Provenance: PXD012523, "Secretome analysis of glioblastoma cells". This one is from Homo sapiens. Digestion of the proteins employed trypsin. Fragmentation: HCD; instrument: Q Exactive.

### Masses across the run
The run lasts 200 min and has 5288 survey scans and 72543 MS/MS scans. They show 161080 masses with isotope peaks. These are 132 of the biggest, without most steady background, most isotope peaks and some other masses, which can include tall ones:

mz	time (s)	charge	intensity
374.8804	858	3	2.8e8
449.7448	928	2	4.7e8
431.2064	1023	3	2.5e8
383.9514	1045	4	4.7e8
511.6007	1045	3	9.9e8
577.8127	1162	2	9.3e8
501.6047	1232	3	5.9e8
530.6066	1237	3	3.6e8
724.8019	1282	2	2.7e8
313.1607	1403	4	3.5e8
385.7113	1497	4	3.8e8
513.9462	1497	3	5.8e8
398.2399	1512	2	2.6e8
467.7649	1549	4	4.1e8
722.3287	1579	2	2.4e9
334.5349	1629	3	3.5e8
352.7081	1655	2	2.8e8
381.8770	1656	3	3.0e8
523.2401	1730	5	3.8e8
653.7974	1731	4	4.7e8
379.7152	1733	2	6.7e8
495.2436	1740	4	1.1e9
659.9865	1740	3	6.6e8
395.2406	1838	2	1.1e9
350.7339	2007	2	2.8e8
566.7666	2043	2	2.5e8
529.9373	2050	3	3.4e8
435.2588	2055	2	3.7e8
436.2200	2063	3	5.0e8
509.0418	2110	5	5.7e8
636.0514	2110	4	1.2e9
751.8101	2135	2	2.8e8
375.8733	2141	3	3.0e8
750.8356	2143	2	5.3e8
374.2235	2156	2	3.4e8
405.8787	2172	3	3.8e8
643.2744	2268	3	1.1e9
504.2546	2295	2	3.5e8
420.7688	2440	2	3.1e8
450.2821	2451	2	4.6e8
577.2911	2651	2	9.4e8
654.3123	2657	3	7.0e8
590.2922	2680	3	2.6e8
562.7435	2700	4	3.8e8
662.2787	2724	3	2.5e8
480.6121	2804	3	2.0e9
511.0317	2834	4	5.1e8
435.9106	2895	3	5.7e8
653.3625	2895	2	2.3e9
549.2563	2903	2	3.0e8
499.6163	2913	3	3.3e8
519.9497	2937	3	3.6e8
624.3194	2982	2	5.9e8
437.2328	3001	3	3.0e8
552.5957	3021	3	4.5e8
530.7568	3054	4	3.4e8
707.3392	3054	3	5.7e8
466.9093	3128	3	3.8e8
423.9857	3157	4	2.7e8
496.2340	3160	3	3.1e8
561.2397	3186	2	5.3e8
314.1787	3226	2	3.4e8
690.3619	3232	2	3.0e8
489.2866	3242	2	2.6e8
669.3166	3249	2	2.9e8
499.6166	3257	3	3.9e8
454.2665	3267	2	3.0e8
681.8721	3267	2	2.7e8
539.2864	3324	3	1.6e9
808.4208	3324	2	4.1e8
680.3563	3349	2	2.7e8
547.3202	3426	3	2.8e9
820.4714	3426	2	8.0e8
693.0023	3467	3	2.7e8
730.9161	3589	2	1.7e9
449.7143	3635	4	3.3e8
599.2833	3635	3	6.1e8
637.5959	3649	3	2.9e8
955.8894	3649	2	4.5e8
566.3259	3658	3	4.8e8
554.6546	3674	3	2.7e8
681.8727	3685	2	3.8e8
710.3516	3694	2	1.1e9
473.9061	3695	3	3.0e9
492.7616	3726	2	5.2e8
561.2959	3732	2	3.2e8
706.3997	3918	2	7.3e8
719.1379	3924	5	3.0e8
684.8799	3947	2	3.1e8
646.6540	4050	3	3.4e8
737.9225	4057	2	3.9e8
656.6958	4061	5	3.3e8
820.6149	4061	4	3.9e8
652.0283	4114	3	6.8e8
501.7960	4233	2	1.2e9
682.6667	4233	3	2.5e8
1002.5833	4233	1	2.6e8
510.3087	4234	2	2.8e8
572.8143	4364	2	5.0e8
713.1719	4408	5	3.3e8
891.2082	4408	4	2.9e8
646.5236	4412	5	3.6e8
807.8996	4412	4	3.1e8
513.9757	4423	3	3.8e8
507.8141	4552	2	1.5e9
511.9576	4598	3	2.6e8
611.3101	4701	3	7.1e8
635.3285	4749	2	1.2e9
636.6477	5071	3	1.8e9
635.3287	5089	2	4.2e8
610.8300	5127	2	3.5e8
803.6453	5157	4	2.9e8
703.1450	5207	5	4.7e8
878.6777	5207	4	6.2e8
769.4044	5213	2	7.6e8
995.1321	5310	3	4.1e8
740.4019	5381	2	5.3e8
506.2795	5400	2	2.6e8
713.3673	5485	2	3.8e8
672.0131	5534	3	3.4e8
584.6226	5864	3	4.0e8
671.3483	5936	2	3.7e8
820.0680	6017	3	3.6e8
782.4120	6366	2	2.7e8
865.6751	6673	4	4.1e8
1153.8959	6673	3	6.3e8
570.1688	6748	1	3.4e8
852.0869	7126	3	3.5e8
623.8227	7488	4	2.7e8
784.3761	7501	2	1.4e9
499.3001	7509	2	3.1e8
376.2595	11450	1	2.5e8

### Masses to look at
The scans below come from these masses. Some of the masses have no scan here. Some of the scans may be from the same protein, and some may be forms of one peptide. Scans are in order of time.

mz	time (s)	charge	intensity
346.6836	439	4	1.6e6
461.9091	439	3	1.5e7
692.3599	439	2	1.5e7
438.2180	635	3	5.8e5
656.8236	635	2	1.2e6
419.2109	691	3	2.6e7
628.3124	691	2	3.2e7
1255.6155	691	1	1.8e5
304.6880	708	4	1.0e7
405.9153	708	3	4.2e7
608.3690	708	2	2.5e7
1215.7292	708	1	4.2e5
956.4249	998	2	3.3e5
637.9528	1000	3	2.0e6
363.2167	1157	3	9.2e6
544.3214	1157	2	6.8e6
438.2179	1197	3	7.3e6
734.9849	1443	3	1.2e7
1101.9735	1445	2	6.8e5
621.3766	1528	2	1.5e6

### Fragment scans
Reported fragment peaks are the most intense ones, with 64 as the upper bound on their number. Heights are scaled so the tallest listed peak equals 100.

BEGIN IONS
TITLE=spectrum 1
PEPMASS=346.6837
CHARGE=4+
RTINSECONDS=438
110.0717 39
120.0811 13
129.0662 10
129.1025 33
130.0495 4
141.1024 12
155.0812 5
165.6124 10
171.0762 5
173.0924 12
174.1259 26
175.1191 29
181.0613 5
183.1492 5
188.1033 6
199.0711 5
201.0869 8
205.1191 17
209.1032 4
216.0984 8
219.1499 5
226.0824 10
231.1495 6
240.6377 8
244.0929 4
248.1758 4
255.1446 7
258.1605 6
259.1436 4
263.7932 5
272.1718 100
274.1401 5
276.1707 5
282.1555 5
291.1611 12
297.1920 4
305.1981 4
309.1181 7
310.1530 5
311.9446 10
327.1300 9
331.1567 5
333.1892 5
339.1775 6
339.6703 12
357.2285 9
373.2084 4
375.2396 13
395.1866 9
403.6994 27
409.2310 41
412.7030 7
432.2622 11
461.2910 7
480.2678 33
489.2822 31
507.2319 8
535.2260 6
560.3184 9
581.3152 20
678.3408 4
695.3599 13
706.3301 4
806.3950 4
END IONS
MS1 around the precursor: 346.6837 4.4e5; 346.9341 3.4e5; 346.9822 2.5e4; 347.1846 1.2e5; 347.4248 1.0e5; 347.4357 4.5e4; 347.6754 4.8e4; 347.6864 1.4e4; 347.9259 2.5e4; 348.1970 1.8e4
Assignment: KFVGGAENTAHPR
Match probability: 0.99
Other contenders: none close
From: Insulin-like growth factor-binding protein 5 (IGFBP5, P24593)
What each peak is: 110.07 Imm-H, 120.08 Imm-F, 129.07 internal-GA, 155.08 internal-TA-H2O, 173.09 internal-TA, 175.12 y1, 188.10 internal-NT-CO, 201.09 internal-AE, 205.12 y3++, 209.10 internal-AH, 216.10 internal-NT, 226.08 internal-EN-H2O, 240.64 y4++, 244.09 internal-EN, 248.18 a2, 255.14 y2-NH3, 258.16 b2-H2O, 259.14 b2-NH3, 272.17 y2, 276.17 b2, 282.16 y5-H2O++, 291.16 y5++, 310.15 internal-TAH, 339.18 y6-H2O++, 339.67 y6-NH3++, 357.23 b3-H2O, 375.24 b3, 403.70 y7-H2O++, 409.23 y3, 412.70 y7++, 432.26 b4, 461.29 a5, 480.27 y4, 489.28 b5, 560.32 b6, 581.32 y5, 695.36 y6, 806.40 y7-H2O

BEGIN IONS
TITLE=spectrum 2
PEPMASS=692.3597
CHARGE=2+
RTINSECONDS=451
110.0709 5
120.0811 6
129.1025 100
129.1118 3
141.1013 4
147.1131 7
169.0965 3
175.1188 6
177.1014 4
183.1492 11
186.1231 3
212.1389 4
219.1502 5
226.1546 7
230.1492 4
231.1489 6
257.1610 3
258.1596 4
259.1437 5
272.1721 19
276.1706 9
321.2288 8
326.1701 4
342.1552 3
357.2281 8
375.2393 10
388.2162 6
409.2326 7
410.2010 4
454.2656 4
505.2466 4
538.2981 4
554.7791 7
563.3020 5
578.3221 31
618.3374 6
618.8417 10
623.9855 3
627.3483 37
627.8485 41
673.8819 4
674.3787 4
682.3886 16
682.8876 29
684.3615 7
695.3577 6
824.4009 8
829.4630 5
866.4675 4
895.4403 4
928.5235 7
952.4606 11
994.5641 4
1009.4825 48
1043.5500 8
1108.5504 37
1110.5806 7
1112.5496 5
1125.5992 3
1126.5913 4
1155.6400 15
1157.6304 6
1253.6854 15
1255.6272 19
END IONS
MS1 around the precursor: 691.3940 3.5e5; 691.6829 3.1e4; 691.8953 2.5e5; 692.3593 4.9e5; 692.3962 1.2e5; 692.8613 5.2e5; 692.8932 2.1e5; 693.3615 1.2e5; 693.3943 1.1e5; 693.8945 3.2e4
The same neutral mass as scan 1, in a different charge state and at about the same time. The peaks in common include scan 1's b2, b3, y1, y2, y3 and y6.
Assignment: KFVGGAENTAHPR
Match probability: 0.99
Other contenders: none close
From: Insulin-like growth factor-binding protein 5 (IGFBP5, P24593)
What each peak is: 110.07 Imm-H, 120.08 Imm-F, 175.12 y1, 258.16 b2-H2O, 259.14 b2-NH3, 272.17 y2, 276.17 b2, 357.23 b3-H2O, 375.24 b3, 409.23 y3, 505.25 y10++, 554.78 y11++, 563.30 y5-H2O, 695.36 y6, 824.40 y7, 895.44 y8, 952.46 y9, 1009.48 y10, 1108.55 y11, 1112.55 b11, 1255.63 y12

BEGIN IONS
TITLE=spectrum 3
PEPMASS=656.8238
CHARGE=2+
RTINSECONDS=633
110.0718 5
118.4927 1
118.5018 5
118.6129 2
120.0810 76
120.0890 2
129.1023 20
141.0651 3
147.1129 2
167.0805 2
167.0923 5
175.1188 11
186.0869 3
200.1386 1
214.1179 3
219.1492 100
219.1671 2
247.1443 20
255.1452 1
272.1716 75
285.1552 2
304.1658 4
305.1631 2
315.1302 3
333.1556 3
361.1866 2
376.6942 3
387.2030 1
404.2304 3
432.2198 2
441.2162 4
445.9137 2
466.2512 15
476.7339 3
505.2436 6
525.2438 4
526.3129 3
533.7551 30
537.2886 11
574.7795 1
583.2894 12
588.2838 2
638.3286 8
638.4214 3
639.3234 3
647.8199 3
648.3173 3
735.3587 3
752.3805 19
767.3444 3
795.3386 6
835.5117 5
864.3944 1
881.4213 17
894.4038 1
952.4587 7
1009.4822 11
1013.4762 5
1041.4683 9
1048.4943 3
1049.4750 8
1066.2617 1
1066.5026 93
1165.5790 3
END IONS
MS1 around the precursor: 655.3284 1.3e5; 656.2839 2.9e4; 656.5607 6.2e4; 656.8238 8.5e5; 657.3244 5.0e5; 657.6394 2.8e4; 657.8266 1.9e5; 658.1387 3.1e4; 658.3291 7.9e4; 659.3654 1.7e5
Against scan 2, the neutral mass is about 71.07 Da lighter. The peaks in common include scan 2's y1 and y2. Shifted by that mass: scan 2's b3 to 304.17, b11 to 1041.47 (b10 here).
Assignment: FVGGAENTAH[+57.0215]PR
Match probability: 0.90
Other contenders: none close
From: Insulin-like growth factor-binding protein 5 (IGFBP5, P24593)
What each peak is: 110.07 Imm-H, 120.08 Imm-F, 175.12 y1, 186.09 internal-GGA, 214.12 internal-VGG, 219.15 a2, 247.14 b2, 255.15 y2-NH3, 272.17 y2, 285.16 internal-VGGA, 304.17 b3, 315.13 internal-AEN, 361.19 b4, 376.69 y6++, 404.23 a5, 432.22 b5, 441.22 y7++, 466.25 y3, 476.73 y8++, 505.24 y9++, 525.24 y10-NH3++, 533.76 y10++, 537.29 y4, 574.78 y11-NH3++, 583.29 y11++, 647.82 prec-H2O++, 648.32 prec-H2O++ isotope, 735.36 y6-NH3, 752.38 y6, 864.39 y7-NH3, 881.42 y7, 952.46 y8, 1009.48 y9, 1013.48 a10, 1041.47 b10, 1048.49 y10-H2O, 1049.48 y10-NH3, 1066.50 y10, 1165.58 y11

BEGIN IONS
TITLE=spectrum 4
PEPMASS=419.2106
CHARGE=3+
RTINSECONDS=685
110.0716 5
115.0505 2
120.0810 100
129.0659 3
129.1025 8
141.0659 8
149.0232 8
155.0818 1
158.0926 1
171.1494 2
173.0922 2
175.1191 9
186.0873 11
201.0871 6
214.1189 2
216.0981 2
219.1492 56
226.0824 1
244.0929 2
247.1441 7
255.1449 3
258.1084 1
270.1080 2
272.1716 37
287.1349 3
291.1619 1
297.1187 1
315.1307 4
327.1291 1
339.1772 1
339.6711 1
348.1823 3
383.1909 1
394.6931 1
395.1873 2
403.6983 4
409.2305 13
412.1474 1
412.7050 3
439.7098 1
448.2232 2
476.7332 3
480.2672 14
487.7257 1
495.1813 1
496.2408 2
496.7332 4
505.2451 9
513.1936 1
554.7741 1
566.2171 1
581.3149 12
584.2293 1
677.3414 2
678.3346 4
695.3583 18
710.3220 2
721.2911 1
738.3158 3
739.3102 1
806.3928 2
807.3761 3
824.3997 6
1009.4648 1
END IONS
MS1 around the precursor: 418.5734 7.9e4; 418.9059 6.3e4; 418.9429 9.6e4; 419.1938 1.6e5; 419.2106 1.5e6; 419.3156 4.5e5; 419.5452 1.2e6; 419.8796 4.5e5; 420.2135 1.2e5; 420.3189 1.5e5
Compared with scan 3, the neutral mass is about 57.02 Da lighter. Shared peaks include scan 3's b2, y1 and y2. Shifted by that mass, divided by the ion's charge: scan 3's y3 to 409.23, y4 to 480.27, y6 to 695.36, y6++ to 348.18, y7 to 824.40.
Assignment: FVGGAENTAHPR
Match probability: 0.99
Other contenders: none close
From: Insulin-like growth factor-binding protein 5 (IGFBP5, P24593)
What each peak is: 110.07 Imm-H, 115.05 internal-GG, 120.08 Imm-F, 129.07 internal-GA, 155.08 internal-TA-H2O, 158.09 y1-NH3, 173.09 internal-TA, 175.12 y1, 186.09 internal-GGA, 201.09 internal-AE, 214.12 internal-VGG, 216.10 internal-NT, 219.15 a2, 226.08 internal-EN-H2O, 244.09 internal-EN, 247.14 b2, 255.14 y2-NH3, 258.11 internal-GAE, 272.17 y2, 287.13 internal-NTA, 291.16 y5++, 297.12 internal-AEN-H2O, 315.13 internal-AEN, 339.18 y6-H2O++, 339.67 y6-NH3++, 348.18 y6++, 403.70 y7-H2O++, 409.23 y3, 412.71 y7++, 439.71 y8-NH3++, 448.22 y8++, 476.73 y9++, 480.27 y4, 496.24 y10-H2O++, 496.73 y10-NH3++, 505.25 y10++, 554.77 y11++, 581.31 y5, 677.34 y6-H2O, 678.33 y6-NH3, 695.36 y6, 806.39 y7-H2O, 807.38 y7-NH3, 824.40 y7

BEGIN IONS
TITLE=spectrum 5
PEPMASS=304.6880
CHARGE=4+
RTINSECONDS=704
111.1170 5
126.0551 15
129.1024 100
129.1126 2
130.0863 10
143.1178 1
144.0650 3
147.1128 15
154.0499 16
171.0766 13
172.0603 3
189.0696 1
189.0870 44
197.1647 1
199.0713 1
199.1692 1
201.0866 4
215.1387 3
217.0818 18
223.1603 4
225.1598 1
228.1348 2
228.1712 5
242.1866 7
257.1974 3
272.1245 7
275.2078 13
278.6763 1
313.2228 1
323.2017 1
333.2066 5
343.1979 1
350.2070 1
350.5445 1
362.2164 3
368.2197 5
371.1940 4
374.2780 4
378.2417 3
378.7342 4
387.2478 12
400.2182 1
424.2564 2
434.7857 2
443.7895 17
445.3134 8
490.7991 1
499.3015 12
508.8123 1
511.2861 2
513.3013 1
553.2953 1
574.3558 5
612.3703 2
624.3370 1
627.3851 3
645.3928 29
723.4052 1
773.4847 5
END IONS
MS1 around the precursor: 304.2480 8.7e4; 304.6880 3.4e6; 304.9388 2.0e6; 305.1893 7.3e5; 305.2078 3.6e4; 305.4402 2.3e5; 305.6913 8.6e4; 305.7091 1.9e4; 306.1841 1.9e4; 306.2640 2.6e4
Assignment: ISELKAEAVKK
Match probability: 0.99
Other contenders: none close
From: Insulin-like growth factor-binding protein 5 (IGFBP5, P24593)
What each peak is: 129.10 y1-H2O, 130.09 y1-NH3, 147.11 y1, 223.16 y4++, 257.20 y2-H2O, 272.12 internal-AEA, 275.21 y2, 278.68 y5-H2O++, 313.22 internal-LKA, 323.20 y6++, 368.22 y10+++, 371.19 internal-AEAV, 374.28 y3, 378.24 y7-H2O++, 378.73 y7-NH3++, 387.25 y7++, 400.22 internal-KAEA, 434.79 y8-H2O++, 443.79 y8++, 445.31 y4, 499.30 y9-H2O++, 574.36 y5, 627.39 y6-H2O, 645.39 y6, 773.48 y7

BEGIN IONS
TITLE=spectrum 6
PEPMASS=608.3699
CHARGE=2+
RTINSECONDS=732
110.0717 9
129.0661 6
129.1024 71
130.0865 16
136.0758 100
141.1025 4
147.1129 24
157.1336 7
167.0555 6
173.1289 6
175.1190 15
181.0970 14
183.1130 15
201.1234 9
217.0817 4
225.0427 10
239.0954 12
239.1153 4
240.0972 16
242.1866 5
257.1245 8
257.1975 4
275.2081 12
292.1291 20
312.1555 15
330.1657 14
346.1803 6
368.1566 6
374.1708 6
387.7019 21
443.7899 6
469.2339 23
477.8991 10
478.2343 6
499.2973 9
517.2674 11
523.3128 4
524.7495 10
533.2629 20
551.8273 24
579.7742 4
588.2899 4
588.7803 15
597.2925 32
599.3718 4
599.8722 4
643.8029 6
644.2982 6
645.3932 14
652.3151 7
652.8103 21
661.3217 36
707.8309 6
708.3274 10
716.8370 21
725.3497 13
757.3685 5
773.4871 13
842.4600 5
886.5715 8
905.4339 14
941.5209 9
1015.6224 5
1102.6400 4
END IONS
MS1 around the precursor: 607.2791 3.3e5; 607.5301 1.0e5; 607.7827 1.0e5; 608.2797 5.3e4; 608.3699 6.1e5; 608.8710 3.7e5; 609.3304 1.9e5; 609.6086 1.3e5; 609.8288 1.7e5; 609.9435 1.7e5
The same neutral mass as scan 5, at another charge and at about the same time. The peaks in common include that scan's y1, y2, y6, y7 and y8++.
Assignment: ISELKAEAVKK
Match probability: 0.99
Other contenders: none close
From: Insulin-like growth factor-binding protein 5 (IGFBP5, P24593)
What each peak is: 129.10 y1-H2O, 130.09 y1-NH3, 147.11 y1, 173.13 a2, 183.11 b2-H2O, 201.12 b2, 257.20 y2-H2O, 275.21 y2, 312.16 b3-H2O, 330.17 b3, 443.79 y8++, 551.83 y10++, 645.39 y6, 773.49 y7, 842.46 b8, 886.57 y8, 1015.62 y9, 1102.64 y10

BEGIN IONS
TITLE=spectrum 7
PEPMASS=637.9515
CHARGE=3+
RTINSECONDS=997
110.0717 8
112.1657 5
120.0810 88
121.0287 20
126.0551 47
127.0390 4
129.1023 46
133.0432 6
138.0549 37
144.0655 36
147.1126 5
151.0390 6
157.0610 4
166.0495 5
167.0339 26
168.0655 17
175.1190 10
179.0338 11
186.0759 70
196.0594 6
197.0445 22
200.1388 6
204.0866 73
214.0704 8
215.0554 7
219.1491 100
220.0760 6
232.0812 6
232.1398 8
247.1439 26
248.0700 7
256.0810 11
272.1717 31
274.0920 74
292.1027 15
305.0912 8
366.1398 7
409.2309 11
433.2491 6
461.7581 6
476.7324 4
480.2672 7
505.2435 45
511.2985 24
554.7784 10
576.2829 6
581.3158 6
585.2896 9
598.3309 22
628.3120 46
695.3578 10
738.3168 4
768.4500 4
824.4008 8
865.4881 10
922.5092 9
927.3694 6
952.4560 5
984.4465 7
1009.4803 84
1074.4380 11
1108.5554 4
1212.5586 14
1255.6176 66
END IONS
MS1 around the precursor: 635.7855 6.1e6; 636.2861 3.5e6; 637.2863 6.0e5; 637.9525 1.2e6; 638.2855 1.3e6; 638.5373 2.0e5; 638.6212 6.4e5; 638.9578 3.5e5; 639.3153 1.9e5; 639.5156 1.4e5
Assignment: FVGGAENT[+656.2276]AHPR
Match probability: 0.90
Other contenders: none close
From: Insulin-like growth factor-binding protein 5 (IGFBP5, P24593)
What each peak is: 110.07 Imm-H, 120.08 Imm-F, 138.05 HexNAc fragment, 144.07 HexNAc fragment, 168.07 HexNAc-2H2O, 175.12 y1, 186.08 HexNAc-H2O, 204.09 HexNAc, 219.15 a2, 247.14 b2, 272.17 y2, 274.09 NeuAc-H2O, 292.10 NeuAc, 366.14 HexHexNAc, 409.23 y3, 476.73 y9++, 480.27 y4, 505.24 y10++, 554.78 y11++, 581.32 y5, 628.31 Y0++, 695.36 y6, 824.40 y7, 952.46 y9, 984.45 b10, 1009.48 y10, 1108.56 y11, 1255.62 Y0

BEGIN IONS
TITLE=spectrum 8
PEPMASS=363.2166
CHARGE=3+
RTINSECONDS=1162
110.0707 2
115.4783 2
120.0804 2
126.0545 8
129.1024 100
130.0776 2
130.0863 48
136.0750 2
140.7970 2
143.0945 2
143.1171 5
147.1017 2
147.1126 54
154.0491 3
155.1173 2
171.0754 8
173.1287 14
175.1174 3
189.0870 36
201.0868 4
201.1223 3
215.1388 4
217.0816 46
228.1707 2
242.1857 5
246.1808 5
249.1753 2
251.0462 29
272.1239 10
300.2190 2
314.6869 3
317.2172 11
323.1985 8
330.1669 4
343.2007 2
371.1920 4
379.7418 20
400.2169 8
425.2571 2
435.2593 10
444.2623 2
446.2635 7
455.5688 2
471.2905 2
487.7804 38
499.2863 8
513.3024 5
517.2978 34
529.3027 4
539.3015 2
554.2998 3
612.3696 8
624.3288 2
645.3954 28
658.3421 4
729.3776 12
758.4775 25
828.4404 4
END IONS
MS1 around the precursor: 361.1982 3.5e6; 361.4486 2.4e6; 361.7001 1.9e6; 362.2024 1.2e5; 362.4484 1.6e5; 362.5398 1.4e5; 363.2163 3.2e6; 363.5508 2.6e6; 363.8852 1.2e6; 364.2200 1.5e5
Relative to scan 5, the neutral mass is about 128.09 Da lighter. Shared peaks include scan 5's y1. Shifted by that mass: that scan's y3 to 246.18 (y2 here), y4 to 317.22 (y3 here), y5 to 446.26 (y4 here), y6 to 517.30 (y5 here), y7 to 645.40 (y6 here).
Assignment: ISELKAEAVK
Match probability: 0.99
Other contenders: none close
From: Insulin-like growth factor-binding protein 5 (IGFBP5, P24593)
What each peak is: 129.10 y1-H2O, 130.09 y1-NH3, 147.11 y1, 173.13 a2, 189.09 internal-SE-CO, 201.09 internal-AE, 201.12 b2, 217.08 internal-SE, 228.17 y2-H2O, 242.19 internal-LK, 246.18 y2, 272.12 internal-AEA, 314.69 y6-NH3++, 317.22 y3, 323.20 y6++, 330.17 b3, 371.19 internal-AEAV, 379.74 y7++, 400.22 internal-KAEA, 435.26 y8-H2O++, 444.26 y8++, 446.26 y4, 487.78 y9++, 499.29 y5-H2O, 517.30 y5, 645.40 y6, 758.48 y7

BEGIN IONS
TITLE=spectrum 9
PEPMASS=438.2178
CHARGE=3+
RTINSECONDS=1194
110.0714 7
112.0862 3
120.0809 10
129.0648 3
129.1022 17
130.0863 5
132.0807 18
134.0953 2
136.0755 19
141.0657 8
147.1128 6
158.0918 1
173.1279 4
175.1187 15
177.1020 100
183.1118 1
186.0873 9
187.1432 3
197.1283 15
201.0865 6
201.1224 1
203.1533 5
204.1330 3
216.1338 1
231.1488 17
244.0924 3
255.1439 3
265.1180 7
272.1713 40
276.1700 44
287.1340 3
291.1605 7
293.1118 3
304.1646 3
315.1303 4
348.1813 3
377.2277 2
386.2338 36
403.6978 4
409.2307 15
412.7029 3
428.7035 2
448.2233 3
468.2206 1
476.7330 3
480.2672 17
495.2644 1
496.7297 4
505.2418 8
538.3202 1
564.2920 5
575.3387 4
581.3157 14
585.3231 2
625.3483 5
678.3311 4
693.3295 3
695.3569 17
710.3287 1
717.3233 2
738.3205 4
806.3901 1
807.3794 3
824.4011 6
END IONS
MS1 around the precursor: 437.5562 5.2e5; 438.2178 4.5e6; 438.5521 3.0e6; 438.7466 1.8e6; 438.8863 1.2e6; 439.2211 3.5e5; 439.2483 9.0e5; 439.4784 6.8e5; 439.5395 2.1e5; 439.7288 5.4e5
Against scan 4, the neutral mass is about 57.02 Da heavier. Recurring here: that scan's y5++, y6, y6++, y7, y7++, y8++, y9++ and y10++. Moved by the same mass: that scan's b2 to 304.16.
Assignment: [+57.0215]-FVGGAENTAHPR
Match probability: 0.75
Other contenders: other, 0.25
From: Insulin-like growth factor-binding protein 5 (IGFBP5, P24593), if the peptide is right
What each peak is: 110.07 Imm-H, 112.09 Imm-R-NH3, 120.08 Imm-F, 129.06 internal-GA, 158.09 y1-NH3, 175.12 y1, 177.10 a1, 186.09 internal-GGA, 201.09 internal-AE, 244.09 internal-EN, 255.14 y2-NH3, 272.17 y2, 276.17 a2, 287.13 internal-NTA, 291.16 y5++, 304.16 b2, 315.13 internal-AEN, 348.18 y6++, 403.70 y7-H2O++, 409.23 y3, 412.70 y7++, 448.22 y8++, 468.22 y9-NH3++, 476.73 y9++, 480.27 y4, 496.73 y10-NH3++, 505.24 y10++, 564.29 y5-NH3, 581.32 y5, 678.33 y6-NH3, 695.36 y6, 806.39 y7-H2O, 807.38 y7-NH3, 824.40 y7

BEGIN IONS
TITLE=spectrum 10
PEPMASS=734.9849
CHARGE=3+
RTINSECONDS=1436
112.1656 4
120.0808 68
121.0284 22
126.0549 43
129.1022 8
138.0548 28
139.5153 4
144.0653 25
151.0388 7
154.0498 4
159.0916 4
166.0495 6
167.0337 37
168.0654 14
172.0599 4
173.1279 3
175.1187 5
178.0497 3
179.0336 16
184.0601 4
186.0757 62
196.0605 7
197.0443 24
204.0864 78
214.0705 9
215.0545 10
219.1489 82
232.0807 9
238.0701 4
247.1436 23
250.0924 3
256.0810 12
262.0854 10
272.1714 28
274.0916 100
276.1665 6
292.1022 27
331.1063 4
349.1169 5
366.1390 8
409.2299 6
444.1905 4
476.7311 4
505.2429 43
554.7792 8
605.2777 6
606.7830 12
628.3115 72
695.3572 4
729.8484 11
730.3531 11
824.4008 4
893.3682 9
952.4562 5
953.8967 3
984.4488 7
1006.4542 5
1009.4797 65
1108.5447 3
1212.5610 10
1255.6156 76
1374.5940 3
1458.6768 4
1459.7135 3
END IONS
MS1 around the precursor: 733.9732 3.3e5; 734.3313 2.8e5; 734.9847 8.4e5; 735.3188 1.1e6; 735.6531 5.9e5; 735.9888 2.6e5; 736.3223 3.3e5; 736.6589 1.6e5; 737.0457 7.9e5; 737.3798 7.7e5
Assignment: FVGGAENT[+947.3230]AHPR
Match probability: 0.90
Other contenders: none close
From: Insulin-like growth factor-binding protein 5 (IGFBP5, P24593)
What each peak is: 120.08 Imm-F, 138.05 HexNAc fragment, 144.07 HexNAc fragment, 168.07 HexNAc-2H2O, 175.12 y1, 186.08 HexNAc-H2O, 204.09 HexNAc, 219.15 a2, 247.14 b2, 272.17 y2, 274.09 NeuAc-H2O, 276.17 a3, 292.10 NeuAc, 366.14 HexHexNAc, 409.23 y3, 476.73 y9++, 505.24 y10++, 554.78 y11++, 628.31 Y0++, 695.36 y6, 729.85 Y1++, 730.35 Y1++ isotope, 824.40 y7, 952.46 y9, 984.45 b10, 1009.48 y10, 1108.54 y11, 1255.62 Y0

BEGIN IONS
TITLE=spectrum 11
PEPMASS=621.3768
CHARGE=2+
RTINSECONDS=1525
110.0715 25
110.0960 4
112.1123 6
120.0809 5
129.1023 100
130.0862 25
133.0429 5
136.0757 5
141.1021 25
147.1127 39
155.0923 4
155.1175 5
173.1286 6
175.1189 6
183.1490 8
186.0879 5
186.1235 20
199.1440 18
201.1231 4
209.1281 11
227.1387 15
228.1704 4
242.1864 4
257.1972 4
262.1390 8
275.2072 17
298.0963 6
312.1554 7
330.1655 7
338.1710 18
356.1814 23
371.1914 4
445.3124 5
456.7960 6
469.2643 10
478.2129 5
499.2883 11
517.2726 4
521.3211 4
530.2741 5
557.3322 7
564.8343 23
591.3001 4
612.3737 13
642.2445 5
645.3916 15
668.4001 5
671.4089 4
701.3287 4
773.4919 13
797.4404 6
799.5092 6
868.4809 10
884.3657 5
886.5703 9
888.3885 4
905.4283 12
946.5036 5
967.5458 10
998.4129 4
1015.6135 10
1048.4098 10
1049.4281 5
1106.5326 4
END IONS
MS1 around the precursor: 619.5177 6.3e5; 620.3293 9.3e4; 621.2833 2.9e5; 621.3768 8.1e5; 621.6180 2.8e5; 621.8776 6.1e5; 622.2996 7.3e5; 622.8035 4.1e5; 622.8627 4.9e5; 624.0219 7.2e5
Assignment: [+26.0157]-ISELKAEAVKK
Match probability: 0.50
Other contenders: other, 0.50
From: Insulin-like growth factor-binding protein 5 (IGFBP5, P24593), if the peptide is right
What each peak is: 112.11 a1, 129.10 y1-H2O, 130.09 y1-NH3, 147.11 y1, 199.14 a2, 209.13 b2-H2O, 227.14 b2, 228.17 internal-VK, 242.19 internal-LK, 257.20 y2-H2O, 275.21 y2, 312.16 internal-SEL-H2O, 330.17 internal-SEL, 338.17 b3-H2O, 356.18 b3, 371.19 internal-AEAV, 445.31 y4, 469.26 b4, 557.33 y5-NH3, 612.37 prec-H2O++, 645.39 y6, 668.40 b6, 773.49 y7, 797.44 b7, 868.48 b8, 886.57 y8, 967.55 b9, 1015.61 y9

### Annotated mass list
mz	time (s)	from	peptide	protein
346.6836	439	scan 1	KFVGGAENTAHPR	IGFBP5
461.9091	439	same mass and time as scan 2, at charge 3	KFVGGAENTAHPR	IGFBP5
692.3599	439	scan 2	KFVGGAENTAHPR	IGFBP5
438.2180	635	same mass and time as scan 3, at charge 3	FVGGAENTAH[+57.0215]PR	IGFBP5
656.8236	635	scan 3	FVGGAENTAH[+57.0215]PR	IGFBP5
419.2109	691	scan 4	FVGGAENTAHPR	IGFBP5
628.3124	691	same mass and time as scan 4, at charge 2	FVGGAENTAHPR	IGFBP5
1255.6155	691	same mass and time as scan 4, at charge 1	FVGGAENTAHPR	IGFBP5
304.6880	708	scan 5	ISELKAEAVKK	IGFBP5
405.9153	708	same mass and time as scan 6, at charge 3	ISELKAEAVKK	IGFBP5
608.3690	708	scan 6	ISELKAEAVKK	IGFBP5
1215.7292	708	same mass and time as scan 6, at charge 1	ISELKAEAVKK	IGFBP5
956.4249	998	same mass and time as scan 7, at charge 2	FVGGAENT[+656.2276]AHPR	IGFBP5
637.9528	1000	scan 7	FVGGAENT[+656.2276]AHPR	IGFBP5
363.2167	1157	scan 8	ISELKAEAVK	IGFBP5
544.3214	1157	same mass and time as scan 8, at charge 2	ISELKAEAVK	IGFBP5
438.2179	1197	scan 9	[+57.0215]-FVGGAENTAHPR (uncertain)	IGFBP5, if the peptide is right
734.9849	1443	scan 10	FVGGAENT[+947.3230]AHPR	IGFBP5
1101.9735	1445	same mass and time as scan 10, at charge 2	FVGGAENT[+947.3230]AHPR	IGFBP5
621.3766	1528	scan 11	[+26.0157]-ISELKAEAVKK (only a guess)	IGFBP5, if the peptide is right

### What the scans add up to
- Scans 1, 2, 3, 4, 5, 6, 7, 8 and 10: 4 peptides of Insulin-like growth factor-binding protein 5 (IGFBP5, P24593). These scans cover residues 144-154 and 164-176 of its 272 residues. Scans 9 and 11 may belong here too.